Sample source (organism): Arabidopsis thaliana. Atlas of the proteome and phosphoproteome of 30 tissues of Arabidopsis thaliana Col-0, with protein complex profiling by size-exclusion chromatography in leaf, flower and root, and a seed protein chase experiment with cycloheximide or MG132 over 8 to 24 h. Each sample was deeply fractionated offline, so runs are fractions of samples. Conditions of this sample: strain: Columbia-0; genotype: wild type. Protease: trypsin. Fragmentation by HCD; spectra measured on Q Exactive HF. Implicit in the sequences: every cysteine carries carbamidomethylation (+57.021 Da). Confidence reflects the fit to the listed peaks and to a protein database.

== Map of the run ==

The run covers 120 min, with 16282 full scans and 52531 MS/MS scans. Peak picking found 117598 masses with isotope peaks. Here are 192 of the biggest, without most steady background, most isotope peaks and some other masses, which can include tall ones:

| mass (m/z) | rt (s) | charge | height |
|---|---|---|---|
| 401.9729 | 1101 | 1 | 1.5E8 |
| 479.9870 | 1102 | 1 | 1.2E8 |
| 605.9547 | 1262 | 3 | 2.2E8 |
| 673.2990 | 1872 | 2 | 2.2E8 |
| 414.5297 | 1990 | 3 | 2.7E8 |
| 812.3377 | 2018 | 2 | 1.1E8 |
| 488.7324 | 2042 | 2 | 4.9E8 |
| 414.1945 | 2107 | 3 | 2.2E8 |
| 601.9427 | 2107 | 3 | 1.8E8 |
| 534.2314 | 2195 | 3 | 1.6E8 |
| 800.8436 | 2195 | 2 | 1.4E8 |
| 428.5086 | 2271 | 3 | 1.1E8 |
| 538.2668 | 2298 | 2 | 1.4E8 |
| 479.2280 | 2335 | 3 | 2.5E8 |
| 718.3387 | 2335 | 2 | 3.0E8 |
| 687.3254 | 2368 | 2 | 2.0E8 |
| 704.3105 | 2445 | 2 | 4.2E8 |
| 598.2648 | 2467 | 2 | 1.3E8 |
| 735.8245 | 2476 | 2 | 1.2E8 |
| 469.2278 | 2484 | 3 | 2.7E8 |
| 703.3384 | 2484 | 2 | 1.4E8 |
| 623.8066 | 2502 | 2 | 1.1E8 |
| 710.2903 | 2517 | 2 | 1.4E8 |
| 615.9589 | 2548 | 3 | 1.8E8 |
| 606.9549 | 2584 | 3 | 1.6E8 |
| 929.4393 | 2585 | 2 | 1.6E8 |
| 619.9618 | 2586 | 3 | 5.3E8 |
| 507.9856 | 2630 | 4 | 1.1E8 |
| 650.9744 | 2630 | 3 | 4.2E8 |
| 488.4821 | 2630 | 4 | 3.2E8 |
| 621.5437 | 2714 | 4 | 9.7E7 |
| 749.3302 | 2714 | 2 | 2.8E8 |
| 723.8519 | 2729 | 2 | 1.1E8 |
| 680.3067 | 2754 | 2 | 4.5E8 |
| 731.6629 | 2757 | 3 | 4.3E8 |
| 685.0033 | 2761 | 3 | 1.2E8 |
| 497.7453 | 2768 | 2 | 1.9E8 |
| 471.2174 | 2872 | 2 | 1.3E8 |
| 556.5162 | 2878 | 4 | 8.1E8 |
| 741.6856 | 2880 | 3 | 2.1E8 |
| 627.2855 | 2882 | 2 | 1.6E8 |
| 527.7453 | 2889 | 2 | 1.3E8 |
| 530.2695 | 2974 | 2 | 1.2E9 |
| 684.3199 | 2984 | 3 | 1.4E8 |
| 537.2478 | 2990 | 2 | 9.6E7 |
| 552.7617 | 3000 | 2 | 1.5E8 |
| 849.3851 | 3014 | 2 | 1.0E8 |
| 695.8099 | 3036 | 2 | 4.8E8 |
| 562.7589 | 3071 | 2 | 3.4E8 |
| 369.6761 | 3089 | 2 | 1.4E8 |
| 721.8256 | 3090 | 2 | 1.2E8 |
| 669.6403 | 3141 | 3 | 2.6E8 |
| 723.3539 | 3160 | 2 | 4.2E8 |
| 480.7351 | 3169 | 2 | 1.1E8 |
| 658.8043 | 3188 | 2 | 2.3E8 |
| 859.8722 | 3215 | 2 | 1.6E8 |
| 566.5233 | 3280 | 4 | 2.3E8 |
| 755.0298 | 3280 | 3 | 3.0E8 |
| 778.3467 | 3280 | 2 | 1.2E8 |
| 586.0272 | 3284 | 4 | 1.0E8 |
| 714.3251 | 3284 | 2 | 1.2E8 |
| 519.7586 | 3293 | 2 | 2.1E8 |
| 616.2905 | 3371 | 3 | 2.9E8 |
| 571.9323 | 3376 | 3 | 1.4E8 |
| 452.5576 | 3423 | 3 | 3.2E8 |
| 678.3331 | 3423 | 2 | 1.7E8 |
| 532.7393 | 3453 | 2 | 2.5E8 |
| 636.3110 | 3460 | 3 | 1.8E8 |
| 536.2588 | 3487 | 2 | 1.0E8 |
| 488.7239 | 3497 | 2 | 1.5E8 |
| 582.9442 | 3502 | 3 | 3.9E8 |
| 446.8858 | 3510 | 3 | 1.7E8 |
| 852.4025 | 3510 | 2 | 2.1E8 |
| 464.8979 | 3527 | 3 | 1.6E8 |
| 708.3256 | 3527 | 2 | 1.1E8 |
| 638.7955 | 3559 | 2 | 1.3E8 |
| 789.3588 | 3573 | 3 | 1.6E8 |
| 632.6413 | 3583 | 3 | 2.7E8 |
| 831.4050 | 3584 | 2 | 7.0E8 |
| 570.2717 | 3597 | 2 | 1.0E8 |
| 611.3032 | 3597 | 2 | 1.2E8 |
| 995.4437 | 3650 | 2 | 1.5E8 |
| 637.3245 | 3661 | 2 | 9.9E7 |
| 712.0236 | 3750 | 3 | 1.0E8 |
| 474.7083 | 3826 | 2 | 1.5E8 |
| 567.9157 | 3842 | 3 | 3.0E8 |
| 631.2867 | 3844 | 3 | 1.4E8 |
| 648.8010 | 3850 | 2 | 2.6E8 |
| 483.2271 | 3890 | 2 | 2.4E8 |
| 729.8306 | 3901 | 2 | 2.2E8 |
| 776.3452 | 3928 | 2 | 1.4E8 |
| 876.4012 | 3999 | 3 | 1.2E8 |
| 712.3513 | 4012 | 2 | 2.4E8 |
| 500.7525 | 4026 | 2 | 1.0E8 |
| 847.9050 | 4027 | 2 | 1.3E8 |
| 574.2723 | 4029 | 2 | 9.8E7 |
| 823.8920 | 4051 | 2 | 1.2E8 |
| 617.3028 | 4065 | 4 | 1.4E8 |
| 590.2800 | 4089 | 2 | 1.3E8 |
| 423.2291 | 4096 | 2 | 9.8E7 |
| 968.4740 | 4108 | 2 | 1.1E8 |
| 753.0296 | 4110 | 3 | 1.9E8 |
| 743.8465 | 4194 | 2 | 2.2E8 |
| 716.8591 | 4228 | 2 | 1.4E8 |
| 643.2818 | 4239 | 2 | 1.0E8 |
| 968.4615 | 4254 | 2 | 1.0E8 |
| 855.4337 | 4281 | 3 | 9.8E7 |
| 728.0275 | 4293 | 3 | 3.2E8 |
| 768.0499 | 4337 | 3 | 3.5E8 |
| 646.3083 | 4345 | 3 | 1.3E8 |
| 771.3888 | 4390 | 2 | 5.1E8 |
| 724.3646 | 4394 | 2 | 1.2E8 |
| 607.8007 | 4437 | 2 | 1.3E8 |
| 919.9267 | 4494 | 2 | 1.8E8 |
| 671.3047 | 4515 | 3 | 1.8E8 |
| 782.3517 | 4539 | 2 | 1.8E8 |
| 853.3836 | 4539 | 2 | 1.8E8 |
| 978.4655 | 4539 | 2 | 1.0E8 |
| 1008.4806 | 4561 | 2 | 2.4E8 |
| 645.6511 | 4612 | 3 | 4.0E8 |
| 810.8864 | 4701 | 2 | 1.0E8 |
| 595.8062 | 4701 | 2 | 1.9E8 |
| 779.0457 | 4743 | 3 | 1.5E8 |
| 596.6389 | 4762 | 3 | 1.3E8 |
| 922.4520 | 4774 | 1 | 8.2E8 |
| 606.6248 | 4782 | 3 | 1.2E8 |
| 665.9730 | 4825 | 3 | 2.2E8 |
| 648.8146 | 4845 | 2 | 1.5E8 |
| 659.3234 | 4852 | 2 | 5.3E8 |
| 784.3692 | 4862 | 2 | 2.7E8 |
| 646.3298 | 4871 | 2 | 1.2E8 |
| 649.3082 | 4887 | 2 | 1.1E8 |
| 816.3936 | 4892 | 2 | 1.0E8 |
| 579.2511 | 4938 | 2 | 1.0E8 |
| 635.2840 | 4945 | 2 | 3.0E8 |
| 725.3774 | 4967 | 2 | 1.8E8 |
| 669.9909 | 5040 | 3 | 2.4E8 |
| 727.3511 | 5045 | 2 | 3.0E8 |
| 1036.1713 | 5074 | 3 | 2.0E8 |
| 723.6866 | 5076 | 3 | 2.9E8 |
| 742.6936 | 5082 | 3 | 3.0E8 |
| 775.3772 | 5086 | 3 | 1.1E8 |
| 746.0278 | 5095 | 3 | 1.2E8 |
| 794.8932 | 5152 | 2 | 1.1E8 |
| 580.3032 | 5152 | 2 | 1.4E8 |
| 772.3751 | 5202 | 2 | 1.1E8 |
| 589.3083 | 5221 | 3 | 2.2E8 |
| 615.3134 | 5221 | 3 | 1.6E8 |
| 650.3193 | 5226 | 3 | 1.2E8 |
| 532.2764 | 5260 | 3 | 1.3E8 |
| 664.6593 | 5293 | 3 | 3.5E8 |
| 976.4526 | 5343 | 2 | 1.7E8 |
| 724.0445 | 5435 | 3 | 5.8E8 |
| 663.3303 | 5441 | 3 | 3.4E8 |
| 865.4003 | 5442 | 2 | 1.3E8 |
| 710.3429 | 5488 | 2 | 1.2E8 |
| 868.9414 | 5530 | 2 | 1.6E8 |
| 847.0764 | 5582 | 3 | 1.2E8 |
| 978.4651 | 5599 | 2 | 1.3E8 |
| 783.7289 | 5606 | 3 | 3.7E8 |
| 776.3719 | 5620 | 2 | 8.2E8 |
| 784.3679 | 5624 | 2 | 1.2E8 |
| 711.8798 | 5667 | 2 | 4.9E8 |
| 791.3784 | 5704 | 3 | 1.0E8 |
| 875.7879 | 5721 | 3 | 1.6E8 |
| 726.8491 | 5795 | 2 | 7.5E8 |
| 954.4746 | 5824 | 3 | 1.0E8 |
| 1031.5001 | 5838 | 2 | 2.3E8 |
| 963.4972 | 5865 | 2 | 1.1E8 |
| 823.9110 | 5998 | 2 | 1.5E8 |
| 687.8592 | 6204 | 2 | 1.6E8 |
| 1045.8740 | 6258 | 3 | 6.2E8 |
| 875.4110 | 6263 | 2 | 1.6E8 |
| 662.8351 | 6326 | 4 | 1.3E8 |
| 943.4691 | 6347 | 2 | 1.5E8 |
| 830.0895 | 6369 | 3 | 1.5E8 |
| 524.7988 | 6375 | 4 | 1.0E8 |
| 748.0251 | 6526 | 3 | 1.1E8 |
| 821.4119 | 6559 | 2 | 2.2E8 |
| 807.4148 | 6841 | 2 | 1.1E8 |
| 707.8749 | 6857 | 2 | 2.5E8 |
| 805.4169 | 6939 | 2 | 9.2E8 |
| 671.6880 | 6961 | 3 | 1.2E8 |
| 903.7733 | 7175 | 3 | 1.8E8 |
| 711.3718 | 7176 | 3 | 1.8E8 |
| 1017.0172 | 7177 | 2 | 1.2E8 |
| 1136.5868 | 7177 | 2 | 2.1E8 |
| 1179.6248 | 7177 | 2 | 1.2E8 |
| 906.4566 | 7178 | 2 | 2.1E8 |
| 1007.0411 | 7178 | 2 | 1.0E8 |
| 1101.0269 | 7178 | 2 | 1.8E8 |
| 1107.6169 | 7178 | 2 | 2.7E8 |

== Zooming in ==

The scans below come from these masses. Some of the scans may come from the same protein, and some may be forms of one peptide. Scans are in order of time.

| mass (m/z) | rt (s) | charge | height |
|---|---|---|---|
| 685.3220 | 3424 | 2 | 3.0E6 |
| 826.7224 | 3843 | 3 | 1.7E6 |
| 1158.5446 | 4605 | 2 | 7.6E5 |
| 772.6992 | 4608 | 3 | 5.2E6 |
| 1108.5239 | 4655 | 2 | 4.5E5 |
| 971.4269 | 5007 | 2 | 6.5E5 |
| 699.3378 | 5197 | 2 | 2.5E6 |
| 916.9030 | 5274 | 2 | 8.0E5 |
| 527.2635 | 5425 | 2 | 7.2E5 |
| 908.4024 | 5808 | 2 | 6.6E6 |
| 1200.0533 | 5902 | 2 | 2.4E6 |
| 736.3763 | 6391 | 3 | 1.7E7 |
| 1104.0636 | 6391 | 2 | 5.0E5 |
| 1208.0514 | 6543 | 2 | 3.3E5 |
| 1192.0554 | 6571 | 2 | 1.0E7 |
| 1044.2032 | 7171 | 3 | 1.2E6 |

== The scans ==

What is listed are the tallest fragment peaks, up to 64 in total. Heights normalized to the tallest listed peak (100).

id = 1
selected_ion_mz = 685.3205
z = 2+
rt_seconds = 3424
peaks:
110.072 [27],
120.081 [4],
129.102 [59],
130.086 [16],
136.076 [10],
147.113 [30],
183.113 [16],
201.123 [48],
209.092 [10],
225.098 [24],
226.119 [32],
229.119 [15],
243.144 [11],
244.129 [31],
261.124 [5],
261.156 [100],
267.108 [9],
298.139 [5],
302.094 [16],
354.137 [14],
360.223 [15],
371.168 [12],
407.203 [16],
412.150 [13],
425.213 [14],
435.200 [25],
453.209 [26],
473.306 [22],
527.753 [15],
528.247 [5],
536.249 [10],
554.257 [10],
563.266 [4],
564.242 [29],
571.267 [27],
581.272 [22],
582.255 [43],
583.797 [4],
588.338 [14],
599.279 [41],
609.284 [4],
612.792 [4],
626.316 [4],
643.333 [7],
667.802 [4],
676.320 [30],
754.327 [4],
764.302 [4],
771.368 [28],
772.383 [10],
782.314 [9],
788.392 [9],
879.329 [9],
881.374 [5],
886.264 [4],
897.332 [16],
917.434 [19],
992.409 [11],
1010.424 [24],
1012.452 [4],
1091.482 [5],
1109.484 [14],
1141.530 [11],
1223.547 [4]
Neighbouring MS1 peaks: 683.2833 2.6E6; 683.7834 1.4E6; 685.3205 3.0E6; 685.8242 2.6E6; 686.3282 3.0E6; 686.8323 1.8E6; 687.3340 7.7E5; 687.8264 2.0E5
Candidate sequences:
1) N(+0.98)IEQHASDNVNK: uncertain, 55%
From: Ras-related protein RABE1c (RABE1C, P28186) (or a close relative), if the peptide is right
Annotation:
  147.113 y1
  261.156 y2
  360.223 y3
  676.320 y6
  1141.530 y10
  571.267 y10^2
  229.119 b2
  1010.424 b9
  1109.484 b10
  1223.547 b11
  129.102 y1-18
  130.086 y1-17
  243.144 y2-18
  244.129 y2-17
  992.409 b9-18
  1091.482 b10-18
  201.123 a2
  110.072 Imm-H

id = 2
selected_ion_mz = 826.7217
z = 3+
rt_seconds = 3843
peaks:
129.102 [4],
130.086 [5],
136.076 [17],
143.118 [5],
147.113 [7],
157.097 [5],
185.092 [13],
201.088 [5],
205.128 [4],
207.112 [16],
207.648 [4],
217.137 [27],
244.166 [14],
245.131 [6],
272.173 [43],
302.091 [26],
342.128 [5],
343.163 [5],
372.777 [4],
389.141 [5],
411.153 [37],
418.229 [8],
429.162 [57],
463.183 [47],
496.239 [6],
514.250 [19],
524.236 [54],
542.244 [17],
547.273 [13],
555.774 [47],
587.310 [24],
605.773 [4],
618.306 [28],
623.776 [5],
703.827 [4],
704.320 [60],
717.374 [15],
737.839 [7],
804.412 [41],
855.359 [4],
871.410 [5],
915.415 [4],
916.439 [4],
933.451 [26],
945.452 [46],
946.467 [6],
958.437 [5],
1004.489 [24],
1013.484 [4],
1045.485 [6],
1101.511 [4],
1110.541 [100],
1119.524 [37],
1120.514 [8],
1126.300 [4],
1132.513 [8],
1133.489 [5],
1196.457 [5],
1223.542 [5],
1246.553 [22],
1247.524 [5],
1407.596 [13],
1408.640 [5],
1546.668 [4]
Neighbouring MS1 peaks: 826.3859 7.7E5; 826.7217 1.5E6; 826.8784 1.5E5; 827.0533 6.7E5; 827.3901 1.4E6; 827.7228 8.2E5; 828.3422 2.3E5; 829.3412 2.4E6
Candidate sequences:
1) LDLREDESSSGGLDAESVAESSPK: secure, 99%
From: Phosphatidate phosphatase PAH2 (PAH2, Q9FMN2)
Annotation:
  147.113 y1
  244.166 y2
  418.229 y4
  547.273 y5
  618.306 y6
  717.374 y7
  804.412 y8
  933.451 y9
  1004.489 y10
  1119.524 y11
  871.410 b7
  958.437 b8
  1045.485 b9
  1132.513 b10
  1246.553 b12
  623.776 b12^2
  737.839 b14^2
  129.102 y1-18
  130.086 y1-17
  157.097 y3-18^2
  916.439 y9-17
  1101.511 y11-18
  343.163 internal GGLD

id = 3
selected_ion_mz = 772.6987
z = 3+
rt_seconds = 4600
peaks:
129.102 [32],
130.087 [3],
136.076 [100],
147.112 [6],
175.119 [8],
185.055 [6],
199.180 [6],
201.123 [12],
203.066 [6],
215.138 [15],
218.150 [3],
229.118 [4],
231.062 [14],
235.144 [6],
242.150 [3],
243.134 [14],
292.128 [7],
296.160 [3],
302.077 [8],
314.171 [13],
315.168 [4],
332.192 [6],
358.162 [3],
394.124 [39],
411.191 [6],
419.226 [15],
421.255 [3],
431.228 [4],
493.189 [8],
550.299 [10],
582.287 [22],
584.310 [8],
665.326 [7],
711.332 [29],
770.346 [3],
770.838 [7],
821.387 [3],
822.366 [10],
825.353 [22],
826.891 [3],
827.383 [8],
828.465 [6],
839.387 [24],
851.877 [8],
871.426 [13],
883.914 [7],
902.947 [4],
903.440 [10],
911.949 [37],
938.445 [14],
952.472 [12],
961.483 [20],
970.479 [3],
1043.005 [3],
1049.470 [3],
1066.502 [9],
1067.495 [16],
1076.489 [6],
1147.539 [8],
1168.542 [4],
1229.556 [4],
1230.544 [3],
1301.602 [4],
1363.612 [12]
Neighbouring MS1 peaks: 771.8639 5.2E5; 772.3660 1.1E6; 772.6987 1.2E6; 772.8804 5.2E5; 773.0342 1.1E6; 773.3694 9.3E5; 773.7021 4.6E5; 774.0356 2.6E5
Candidate sequences:
1) DDYVGLRQEATDLQEYSNAK picked at isotope +1: secure, 99%
From: Kinesin-like protein KIN-14B (KIN14B, Q9FKP4)
Annotation:
  147.112 y1
  218.150 y2
  332.192 y3
  419.226 y4
  582.287 y5
  711.332 y6
  839.387 y7
  952.472 y8
  1067.495 y9
  1168.542 y10
  826.891 y14^2
  911.949 y16^2
  961.483 y17^2
  1043.005 y18^2
  231.062 b2
  394.124 b3
  493.189 b4
  1076.489 b9
  1147.539 b10
  1363.612 b12
  1049.470 b18^2
  129.102 y1-18
  130.087 y1-17
  201.123 y2-17
  315.168 y3-17
  821.387 y7-18
  822.366 y7-17
  411.191 y7-18^2
  902.947 y16-18^2
  903.440 y16-17^2
  203.066 a2
  229.118 internal DL
  242.150 internal LQ
  136.076 Imm-Y

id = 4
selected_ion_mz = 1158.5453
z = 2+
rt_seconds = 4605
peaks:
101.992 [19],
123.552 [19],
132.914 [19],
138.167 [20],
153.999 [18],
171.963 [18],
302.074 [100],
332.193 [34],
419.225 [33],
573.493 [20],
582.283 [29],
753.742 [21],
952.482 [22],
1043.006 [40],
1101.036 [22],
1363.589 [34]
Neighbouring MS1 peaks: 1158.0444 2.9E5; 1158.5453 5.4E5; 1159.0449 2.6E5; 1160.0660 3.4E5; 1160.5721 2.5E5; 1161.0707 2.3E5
Candidate sequences:
1) DDYVGLRQEATDLQEYSNAK picked at isotope +1: probable, 90%
From: Kinesin-like protein KIN-14B (KIN14B, Q9FKP4)
Annotation:
  332.193 y3
  419.225 y4
  582.283 y5
  952.482 y8
  1043.006 y18^2
  1363.589 b12

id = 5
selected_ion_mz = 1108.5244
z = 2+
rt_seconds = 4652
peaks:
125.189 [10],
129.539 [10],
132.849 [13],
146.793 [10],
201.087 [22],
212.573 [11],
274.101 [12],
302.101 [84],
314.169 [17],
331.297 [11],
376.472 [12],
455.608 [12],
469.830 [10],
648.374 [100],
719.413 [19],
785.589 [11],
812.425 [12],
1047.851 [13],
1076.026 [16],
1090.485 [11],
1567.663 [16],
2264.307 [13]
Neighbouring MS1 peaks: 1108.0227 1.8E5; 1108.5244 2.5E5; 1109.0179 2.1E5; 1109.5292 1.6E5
Candidate sequences:
1) AEIYSDYM(+15.99)QEHLAPSGFLK picked at isotope +1: uncertain, 60%
From: Palmitoyl-protein thioesterase 1 (At3g60340, Q93Y57), if the peptide is right
Annotation:
  648.374 y6
  719.413 y7
  201.087 b2
  314.169 b3
  1567.663 b13
  1076.026 precursor-64^2

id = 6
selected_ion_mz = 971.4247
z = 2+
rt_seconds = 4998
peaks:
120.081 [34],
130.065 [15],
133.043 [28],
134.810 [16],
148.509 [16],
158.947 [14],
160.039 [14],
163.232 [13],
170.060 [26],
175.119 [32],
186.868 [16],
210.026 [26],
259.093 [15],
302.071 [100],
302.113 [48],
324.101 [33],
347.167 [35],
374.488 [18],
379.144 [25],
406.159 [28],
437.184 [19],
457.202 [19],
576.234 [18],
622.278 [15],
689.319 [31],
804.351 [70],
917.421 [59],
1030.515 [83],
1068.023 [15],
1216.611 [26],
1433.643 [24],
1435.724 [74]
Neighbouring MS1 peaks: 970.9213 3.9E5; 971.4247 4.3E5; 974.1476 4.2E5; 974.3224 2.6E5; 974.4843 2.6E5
Candidate sequences:
1) FACEGCSVLLDINDGDR picked at isotope +1: secure, 99%
From: tRNA (adenine(58)-N(1))-methyltransferase non-catalytic subunit TRM6 (AXX17_At2g43340, A0A178VXI6)
Annotation:
  175.119 y1
  347.167 y3
  576.234 y5
  689.319 y6
  804.351 y7
  917.421 y8
  1030.515 y9
  1216.611 y11
  379.144 b3
  120.081 Imm-F
  133.043 Imm-C(cam)

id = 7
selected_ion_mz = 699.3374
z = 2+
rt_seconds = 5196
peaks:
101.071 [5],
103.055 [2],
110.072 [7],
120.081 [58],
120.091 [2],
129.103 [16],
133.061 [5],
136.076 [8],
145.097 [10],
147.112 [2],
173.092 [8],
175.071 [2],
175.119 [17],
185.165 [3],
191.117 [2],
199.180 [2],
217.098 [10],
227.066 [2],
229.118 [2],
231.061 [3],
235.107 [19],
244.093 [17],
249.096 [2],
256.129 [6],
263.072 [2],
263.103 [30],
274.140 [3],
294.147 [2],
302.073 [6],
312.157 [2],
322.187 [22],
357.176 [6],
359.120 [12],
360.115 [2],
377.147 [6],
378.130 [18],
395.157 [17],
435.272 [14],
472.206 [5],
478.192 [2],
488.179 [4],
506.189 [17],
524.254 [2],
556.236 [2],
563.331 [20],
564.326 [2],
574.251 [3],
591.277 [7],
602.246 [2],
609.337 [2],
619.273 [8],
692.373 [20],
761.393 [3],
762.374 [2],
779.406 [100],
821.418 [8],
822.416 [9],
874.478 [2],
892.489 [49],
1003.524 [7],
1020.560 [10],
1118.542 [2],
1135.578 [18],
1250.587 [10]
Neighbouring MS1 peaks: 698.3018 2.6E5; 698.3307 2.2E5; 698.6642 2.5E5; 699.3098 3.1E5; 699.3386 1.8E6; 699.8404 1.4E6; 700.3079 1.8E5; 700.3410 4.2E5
Candidate sequences:
1) FDDQLSEQLFR: secure, 99%
From: ABC transporter A family member 1 (ABCA1, Q84M24)
Annotation:
  175.119 y1
  322.187 y2
  435.272 y3
  563.331 y4
  692.373 y5
  779.406 y6
  892.489 y7
  1135.578 y9
  263.103 b2
  378.130 b3
  506.189 b4
  619.273 b5
  761.393 y6-18
  762.374 y6-17
  874.478 y7-18
  1003.524 y8-17
  1118.542 y9-17
  360.115 b3-18
  488.179 b4-18
  602.246 b5-17
  235.107 a2
  478.192 a4
  591.277 a5
  231.061 internal DD
  244.093 internal DQ
  357.176 internal DQL
  359.120 internal DDQ
  472.206 internal DDQL
  101.071 Imm-Q
  120.081 Imm-F

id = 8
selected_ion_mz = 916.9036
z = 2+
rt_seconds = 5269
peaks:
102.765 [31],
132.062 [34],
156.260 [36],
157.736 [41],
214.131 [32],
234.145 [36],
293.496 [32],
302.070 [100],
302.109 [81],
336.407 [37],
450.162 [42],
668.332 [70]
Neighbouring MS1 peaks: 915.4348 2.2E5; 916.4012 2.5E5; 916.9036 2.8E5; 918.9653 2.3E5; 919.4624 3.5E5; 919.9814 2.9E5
Candidate sequences:
1) STNM(+15.99)WNWEVTGFESK picked at isotope +1: uncertain, 60%
From: Kinesin-like protein KIN-14B (KIN14B, Q9FKP4), if the peptide is right
Annotation:
  234.145 y2
  668.332 y6
  450.162 b4

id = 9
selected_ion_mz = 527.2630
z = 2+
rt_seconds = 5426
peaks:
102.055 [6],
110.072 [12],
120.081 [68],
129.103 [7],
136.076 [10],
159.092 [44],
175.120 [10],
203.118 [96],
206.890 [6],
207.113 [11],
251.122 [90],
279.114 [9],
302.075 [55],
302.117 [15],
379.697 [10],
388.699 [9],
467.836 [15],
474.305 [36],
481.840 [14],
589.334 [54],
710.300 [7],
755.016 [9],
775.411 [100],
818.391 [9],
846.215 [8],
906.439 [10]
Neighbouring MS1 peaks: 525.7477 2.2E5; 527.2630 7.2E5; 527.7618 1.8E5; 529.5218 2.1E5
Candidate sequences:
1) FMWDVISR: secure, 99%
From: ABC transporter A family member 1 (ABCA1, Q84M24)
Annotation:
  175.120 y1
  474.305 y4
  589.334 y5
  775.411 y6
  906.439 y7
  279.114 b2
  379.697 y6-17^2
  251.122 a2
  302.117 internal WD
  120.081 Imm-F
  159.092 Imm-W

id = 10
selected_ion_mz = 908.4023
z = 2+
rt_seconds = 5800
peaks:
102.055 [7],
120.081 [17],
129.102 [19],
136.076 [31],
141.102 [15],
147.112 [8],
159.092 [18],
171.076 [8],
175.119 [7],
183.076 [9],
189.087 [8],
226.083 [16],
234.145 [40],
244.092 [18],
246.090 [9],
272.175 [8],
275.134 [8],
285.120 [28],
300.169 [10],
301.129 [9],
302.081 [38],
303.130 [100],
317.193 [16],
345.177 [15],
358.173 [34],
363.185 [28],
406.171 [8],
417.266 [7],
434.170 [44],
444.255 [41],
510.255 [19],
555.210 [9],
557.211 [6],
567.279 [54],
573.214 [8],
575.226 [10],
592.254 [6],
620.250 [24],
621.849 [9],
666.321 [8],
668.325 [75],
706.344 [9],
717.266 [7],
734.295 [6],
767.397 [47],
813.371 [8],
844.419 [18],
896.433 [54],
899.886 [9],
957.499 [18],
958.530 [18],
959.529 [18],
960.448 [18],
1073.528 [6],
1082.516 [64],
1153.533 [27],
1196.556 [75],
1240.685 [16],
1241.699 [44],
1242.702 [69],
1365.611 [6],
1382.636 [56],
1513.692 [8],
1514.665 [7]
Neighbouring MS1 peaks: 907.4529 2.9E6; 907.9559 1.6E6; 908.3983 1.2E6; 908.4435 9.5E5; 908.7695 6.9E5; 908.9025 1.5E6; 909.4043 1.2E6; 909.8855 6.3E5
Candidate sequences:
1) STNMWNWEVTGFESK: secure, 99%
From: Kinesin-like protein KIN-14B (KIN14B, Q9FKP4)
Annotation:
  147.112 y1
  234.145 y2
  363.185 y3
  510.255 y4
  567.279 y5
  668.325 y6
  767.397 y7
  896.433 y8
  1082.516 y9
  1196.556 y10
  1382.636 y11
  1513.692 y12
  189.087 b2
  303.130 b3
  434.170 b4
  620.250 b5
  734.295 b6
  129.102 y1-18
  345.177 y3-18
  1365.611 y11-17
  171.076 b2-18
  285.120 b3-18
  717.266 b6-17
  275.134 a3
  592.254 a5
  899.886 precursor-17^2
  246.090 internal NM
  301.129 internal WN
  102.055 Imm-E
  120.081 Imm-F
  159.092 Imm-W

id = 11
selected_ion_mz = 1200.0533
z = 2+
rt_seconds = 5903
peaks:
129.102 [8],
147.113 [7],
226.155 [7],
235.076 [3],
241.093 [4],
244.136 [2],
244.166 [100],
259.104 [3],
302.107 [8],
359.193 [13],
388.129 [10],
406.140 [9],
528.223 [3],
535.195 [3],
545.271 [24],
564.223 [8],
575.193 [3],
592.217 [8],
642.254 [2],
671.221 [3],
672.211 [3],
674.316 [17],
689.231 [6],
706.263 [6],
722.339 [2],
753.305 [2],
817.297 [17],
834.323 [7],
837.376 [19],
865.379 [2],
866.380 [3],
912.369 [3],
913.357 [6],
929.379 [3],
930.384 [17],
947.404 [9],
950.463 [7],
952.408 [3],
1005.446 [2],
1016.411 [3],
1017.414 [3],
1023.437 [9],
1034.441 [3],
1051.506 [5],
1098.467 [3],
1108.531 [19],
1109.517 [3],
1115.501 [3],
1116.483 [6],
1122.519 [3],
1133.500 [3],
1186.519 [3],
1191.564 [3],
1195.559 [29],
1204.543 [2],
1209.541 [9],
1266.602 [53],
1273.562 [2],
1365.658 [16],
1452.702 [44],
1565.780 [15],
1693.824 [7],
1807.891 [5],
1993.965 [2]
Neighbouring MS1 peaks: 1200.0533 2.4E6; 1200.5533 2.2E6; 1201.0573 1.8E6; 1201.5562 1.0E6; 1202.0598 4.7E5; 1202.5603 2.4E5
Candidate sequences:
1) GNSM(+15.99)WNQLSVASGTLYEWDPK: secure, 99%
From: Aconitate hydratase 1 (ACO1, Q42560)
Annotation:
  147.113 y1
  244.166 y2
  359.193 y3
  545.271 y4
  674.316 y5
  837.376 y6
  950.463 y7
  1051.506 y8
  1108.531 y9
  1195.559 y10
  1266.602 y11
  1365.658 y12
  1452.702 y13
  1565.780 y14
  1693.824 y15
  1807.891 y16
  1993.965 y17
  259.104 b3
  406.140 b4
  592.217 b5
  706.263 b6
  834.323 b7
  947.404 b8
  1034.441 b9
  1133.500 b10
  1204.543 b11
  129.102 y1-18
  226.155 y2-18
  241.093 b3-18
  388.129 b4-18
  528.223 b5-64
  575.193 b5-17
  689.231 b6-17
  817.297 b7-17
  930.384 b8-17
  1016.411 b9-18
  1017.414 b9-17
  1115.501 b10-18
  1116.483 b10-17
  1186.519 b11-18
  1273.562 b12-18
  564.223 a5
  235.076 internal SM(+15.99)
  535.195 internal NSM(+15.99)W

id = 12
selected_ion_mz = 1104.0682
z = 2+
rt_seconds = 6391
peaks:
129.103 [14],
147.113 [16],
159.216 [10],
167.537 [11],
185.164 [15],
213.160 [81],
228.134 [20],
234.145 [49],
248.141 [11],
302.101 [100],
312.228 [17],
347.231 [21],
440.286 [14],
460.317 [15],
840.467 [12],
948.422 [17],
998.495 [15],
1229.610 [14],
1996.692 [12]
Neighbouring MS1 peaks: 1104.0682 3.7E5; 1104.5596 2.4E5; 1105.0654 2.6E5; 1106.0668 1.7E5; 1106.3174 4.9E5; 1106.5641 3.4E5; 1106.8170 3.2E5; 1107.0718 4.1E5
Candidate sequences:
1) VLVQFEDFANHNAFDLLSK: probable, 90%
From: NADP-dependent malic enzyme 2 (NADP-ME2, Q9LYG3)
Annotation:
  147.113 y1
  234.145 y2
  347.231 y3
  460.317 y4
  213.160 b2
  312.228 b3
  440.286 b4
  129.103 y1-18
  185.164 a2
  228.134 internal VQ

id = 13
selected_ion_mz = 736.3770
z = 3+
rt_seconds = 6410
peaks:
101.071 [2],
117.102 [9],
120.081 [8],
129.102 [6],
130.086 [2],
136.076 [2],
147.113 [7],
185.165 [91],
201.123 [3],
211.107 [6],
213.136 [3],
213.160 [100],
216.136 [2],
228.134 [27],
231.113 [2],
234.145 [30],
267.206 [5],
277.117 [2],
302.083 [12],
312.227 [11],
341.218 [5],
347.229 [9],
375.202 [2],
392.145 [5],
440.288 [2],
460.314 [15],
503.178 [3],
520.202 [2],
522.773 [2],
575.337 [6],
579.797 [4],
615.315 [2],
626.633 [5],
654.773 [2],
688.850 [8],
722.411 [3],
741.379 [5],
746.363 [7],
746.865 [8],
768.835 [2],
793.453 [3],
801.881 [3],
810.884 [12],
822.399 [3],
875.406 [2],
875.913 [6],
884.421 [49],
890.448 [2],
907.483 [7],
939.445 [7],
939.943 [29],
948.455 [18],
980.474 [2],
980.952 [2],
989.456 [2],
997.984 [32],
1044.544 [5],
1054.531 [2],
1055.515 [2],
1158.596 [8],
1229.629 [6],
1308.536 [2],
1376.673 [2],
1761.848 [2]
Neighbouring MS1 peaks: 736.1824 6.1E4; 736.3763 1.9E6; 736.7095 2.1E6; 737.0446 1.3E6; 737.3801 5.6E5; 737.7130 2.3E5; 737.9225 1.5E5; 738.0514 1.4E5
Same neutral mass as scan 12, in a different charge state and at about the same time. Shared peaks include that scan's b2, b3, b4, y1, y2, y3 and y4.
Candidate sequences:
1) VLVQFEDFANHNAFDLLSK: secure, 99%
From: NADP-dependent malic enzyme 2 (NADP-ME2, Q9LYG3)
Annotation:
  147.113 y1
  234.145 y2
  347.229 y3
  460.314 y4
  575.337 y5
  722.411 y6
  793.453 y7
  907.483 y8
  1044.544 y9
  522.773 y9^2
  1158.596 y10
  579.797 y10^2
  1229.629 y11
  615.315 y11^2
  1376.673 y12
  688.850 y12^2
  746.363 y13^2
  810.884 y14^2
  884.421 y15^2
  948.455 y16^2
  997.984 y17^2
  1054.531 y18^2
  213.160 b2
  312.227 b3
  440.288 b4
  129.102 y1-18
  130.086 y1-17
  216.136 y2-18
  890.448 y8-17
  801.881 y14-18^2
  875.406 y15-18^2
  875.913 y15-17^2
  939.445 y16-18^2
  939.943 y16-17^2
  989.456 y17-17^2
  185.165 a2
  201.123 internal LS
  228.134 internal VQ
  277.117 internal FE
  341.218 internal LVQ
  375.202 internal VQF
  392.145 internal FED
  520.202 internal QFED
  101.071 Imm-Q
  120.081 Imm-F
  746.865 y13^2 M+1

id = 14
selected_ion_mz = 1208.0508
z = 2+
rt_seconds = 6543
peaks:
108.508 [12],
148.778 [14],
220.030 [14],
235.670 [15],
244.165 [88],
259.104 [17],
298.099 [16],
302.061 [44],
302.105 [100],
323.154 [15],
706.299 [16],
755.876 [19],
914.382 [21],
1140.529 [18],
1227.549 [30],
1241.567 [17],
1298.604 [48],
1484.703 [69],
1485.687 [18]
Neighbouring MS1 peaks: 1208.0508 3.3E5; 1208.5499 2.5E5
Candidate sequences:
1) GNSMWNQLSVASGTLYEW(+31.99)DPK: uncertain, 40%
From: Aconitate hydratase 1 (ACO1, Q42560), if the peptide is right
Annotation:
  244.165 y2
  706.299 y5
  1140.529 y9
  1227.549 y10
  1298.604 y11
  1484.703 y13
  259.104 b3
  914.382 b8-17

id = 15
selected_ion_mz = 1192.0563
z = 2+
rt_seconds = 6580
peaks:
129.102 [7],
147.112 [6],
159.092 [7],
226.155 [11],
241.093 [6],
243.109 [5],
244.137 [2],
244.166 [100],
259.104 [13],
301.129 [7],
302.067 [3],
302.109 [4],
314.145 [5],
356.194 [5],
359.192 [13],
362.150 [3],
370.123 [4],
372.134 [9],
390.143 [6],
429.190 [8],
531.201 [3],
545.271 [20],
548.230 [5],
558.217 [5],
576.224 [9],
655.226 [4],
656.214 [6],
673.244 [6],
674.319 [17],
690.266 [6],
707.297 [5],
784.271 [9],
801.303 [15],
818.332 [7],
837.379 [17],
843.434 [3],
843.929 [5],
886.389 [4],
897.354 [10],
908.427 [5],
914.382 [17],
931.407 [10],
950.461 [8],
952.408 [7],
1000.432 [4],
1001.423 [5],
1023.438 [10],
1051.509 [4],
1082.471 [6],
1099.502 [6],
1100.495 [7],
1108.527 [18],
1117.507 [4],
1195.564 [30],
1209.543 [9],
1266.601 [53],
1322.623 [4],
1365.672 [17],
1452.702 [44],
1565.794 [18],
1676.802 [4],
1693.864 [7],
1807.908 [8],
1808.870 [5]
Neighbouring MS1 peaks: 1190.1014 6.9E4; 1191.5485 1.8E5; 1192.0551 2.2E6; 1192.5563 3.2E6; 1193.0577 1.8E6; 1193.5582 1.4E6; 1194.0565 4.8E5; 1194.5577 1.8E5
Against scan 11, this peptide measures about 15.99 Da lighter. Shared peaks include scan 11's y8, y9, y10, y11, y12, y13, y14 and y16. Shifted by that mass: that scan's b4 to 390.143, b5 to 576.224, b6 to 690.266, b7 to 818.332, b8 to 931.407.
Candidate sequences:
1) GNSMWNQLSVASGTLYEWDPK: secure, 99%
From: Aconitate hydratase 1 (ACO1, Q42560)
Annotation:
  147.112 y1
  244.166 y2
  359.192 y3
  545.271 y4
  674.319 y5
  837.379 y6
  950.461 y7
  1051.509 y8
  1108.527 y9
  1195.564 y10
  1266.601 y11
  1365.672 y12
  1452.702 y13
  1565.794 y14
  1693.864 y15
  1807.908 y16
  259.104 b3
  390.143 b4
  576.224 b5
  690.266 b6
  818.332 b7
  931.407 b8
  1117.507 b10
  129.102 y1-18
  226.155 y2-18
  1676.802 y15-17
  241.093 b3-18
  372.134 b4-18
  558.217 b5-18
  673.244 b6-17
  801.303 b7-17
  914.382 b8-17
  1000.432 b9-18
  1001.423 b9-17
  1099.502 b10-18
  1100.495 b10-17
  362.150 a4
  548.230 a5
  243.109 internal NQ
  301.129 internal WN
  356.194 internal NQL
  429.190 internal WNQ
  159.092 Imm-W

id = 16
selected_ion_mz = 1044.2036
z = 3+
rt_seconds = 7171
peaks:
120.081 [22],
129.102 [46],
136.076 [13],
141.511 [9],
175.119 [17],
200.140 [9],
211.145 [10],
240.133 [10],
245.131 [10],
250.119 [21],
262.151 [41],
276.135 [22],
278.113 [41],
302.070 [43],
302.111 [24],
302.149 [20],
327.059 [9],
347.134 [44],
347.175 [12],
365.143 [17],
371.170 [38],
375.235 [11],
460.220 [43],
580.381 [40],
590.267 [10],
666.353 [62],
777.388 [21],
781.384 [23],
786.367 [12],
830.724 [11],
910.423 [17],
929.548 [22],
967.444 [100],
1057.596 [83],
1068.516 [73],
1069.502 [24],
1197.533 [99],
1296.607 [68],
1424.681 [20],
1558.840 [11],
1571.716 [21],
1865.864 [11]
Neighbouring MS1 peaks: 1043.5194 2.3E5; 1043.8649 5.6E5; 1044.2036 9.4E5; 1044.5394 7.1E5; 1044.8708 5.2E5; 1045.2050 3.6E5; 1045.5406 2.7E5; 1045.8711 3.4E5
Candidate sequences:
1) NYSLKPLIGAPFGSLFQVETGEDGSFLSR picked at isotope +1: secure, 99%
From: tRNA (adenine(58)-N(1))-methyltransferase non-catalytic subunit TRM6 (AXX17_At2g43340, A0A178VXI6)
Annotation:
  175.119 y1
  262.151 y2
  375.235 y3
  666.353 y6
  781.384 y7
  910.423 y8
  967.444 y9
  1197.533 y11
  1296.607 y12
  1424.681 y13
  1571.716 y14
  786.367 y14^2
  278.113 b2
  365.143 b3
  929.548 b8
  1057.596 b10
  1558.840 b15
  590.267 y11-18^2
  347.134 b3-18
  460.220 b4-18
  250.119 a2
  211.145 internal PL
  276.135 internal FQ
  302.149 internal PFG
  120.081 Imm-F
  136.076 Imm-Y

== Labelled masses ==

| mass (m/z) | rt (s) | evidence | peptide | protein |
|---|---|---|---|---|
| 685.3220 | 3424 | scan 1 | N(+0.98)IEQHASDNVNK (uncertain) | RABE1C (or a close relative), if the peptide is right |
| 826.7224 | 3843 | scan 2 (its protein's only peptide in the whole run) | LDLREDESSSGGLDAESVAESSPK | PAH2 (rests on one peptide) |
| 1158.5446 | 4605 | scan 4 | DDYVGLRQEATDLQEYSNAK picked at isotope +1 | KIN14B |
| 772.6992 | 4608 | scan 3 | DDYVGLRQEATDLQEYSNAK picked at isotope +1 | KIN14B |
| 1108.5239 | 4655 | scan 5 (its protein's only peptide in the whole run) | AEIYSDYM(+15.99)QEHLAPSGFLK picked at isotope +1 (uncertain) | Palmitoyl-protein thioesterase 1 (Q93Y57), if the peptide is right (rests on one peptide) |
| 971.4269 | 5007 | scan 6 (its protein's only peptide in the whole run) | FACEGCSVLLDINDGDR picked at isotope +1 | tRNA (adenine(58)-N(1))-methyltransferase non-catalytic subunit TRM6 (A0A178VXI6) (rests on one peptide) |
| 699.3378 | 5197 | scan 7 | FDDQLSEQLFR | ABCA1 |
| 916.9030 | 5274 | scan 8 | STNM(+15.99)WNWEVTGFESK picked at isotope +1 (uncertain) | KIN14B, if the peptide is right |
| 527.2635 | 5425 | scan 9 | FMWDVISR | ABCA1 |
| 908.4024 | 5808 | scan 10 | STNMWNWEVTGFESK | KIN14B |
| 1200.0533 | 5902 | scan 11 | GNSM(+15.99)WNQLSVASGTLYEWDPK | ACO1 |
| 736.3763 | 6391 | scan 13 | VLVQFEDFANHNAFDLLSK | NADP-ME2 |
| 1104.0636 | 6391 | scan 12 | VLVQFEDFANHNAFDLLSK | NADP-ME2 |
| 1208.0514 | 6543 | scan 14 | GNSMWNQLSVASGTLYEW(+31.99)DPK (only a guess) | ACO1, if the peptide is right |
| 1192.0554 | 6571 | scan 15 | GNSMWNQLSVASGTLYEWDPK | ACO1 |
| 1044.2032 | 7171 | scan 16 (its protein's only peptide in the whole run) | NYSLKPLIGAPFGSLFQVETGEDGSFLSR picked at isotope +1 | tRNA (adenine(58)-N(1))-methyltransferase non-catalytic subunit TRM6 (A0A178VXI6) (rests on one peptide) |

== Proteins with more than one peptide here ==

- Scans 3, 4 and 10: 2 peptides of Kinesin-like protein KIN-14B (KIN14B, Q9FKP4). These scans cover residues 6-20 and 70-89 of its 1264 residues. Scan 8 may belong here too.
- Scans 6 and 16: 2 peptides of tRNA (adenine(58)-N(1))-methyltransferase non-catalytic subunit TRM6 (AXX17_At2g43340, A0A178VXI6). These scans cover residues 23-39 and 57-85 of its 446 residues.
- Scans 7 and 9: 2 peptides of ABC transporter A family member 1 (ABCA1, Q84M24). These scans cover residues 1627-1634 and 1779-1789 of its 1882 residues.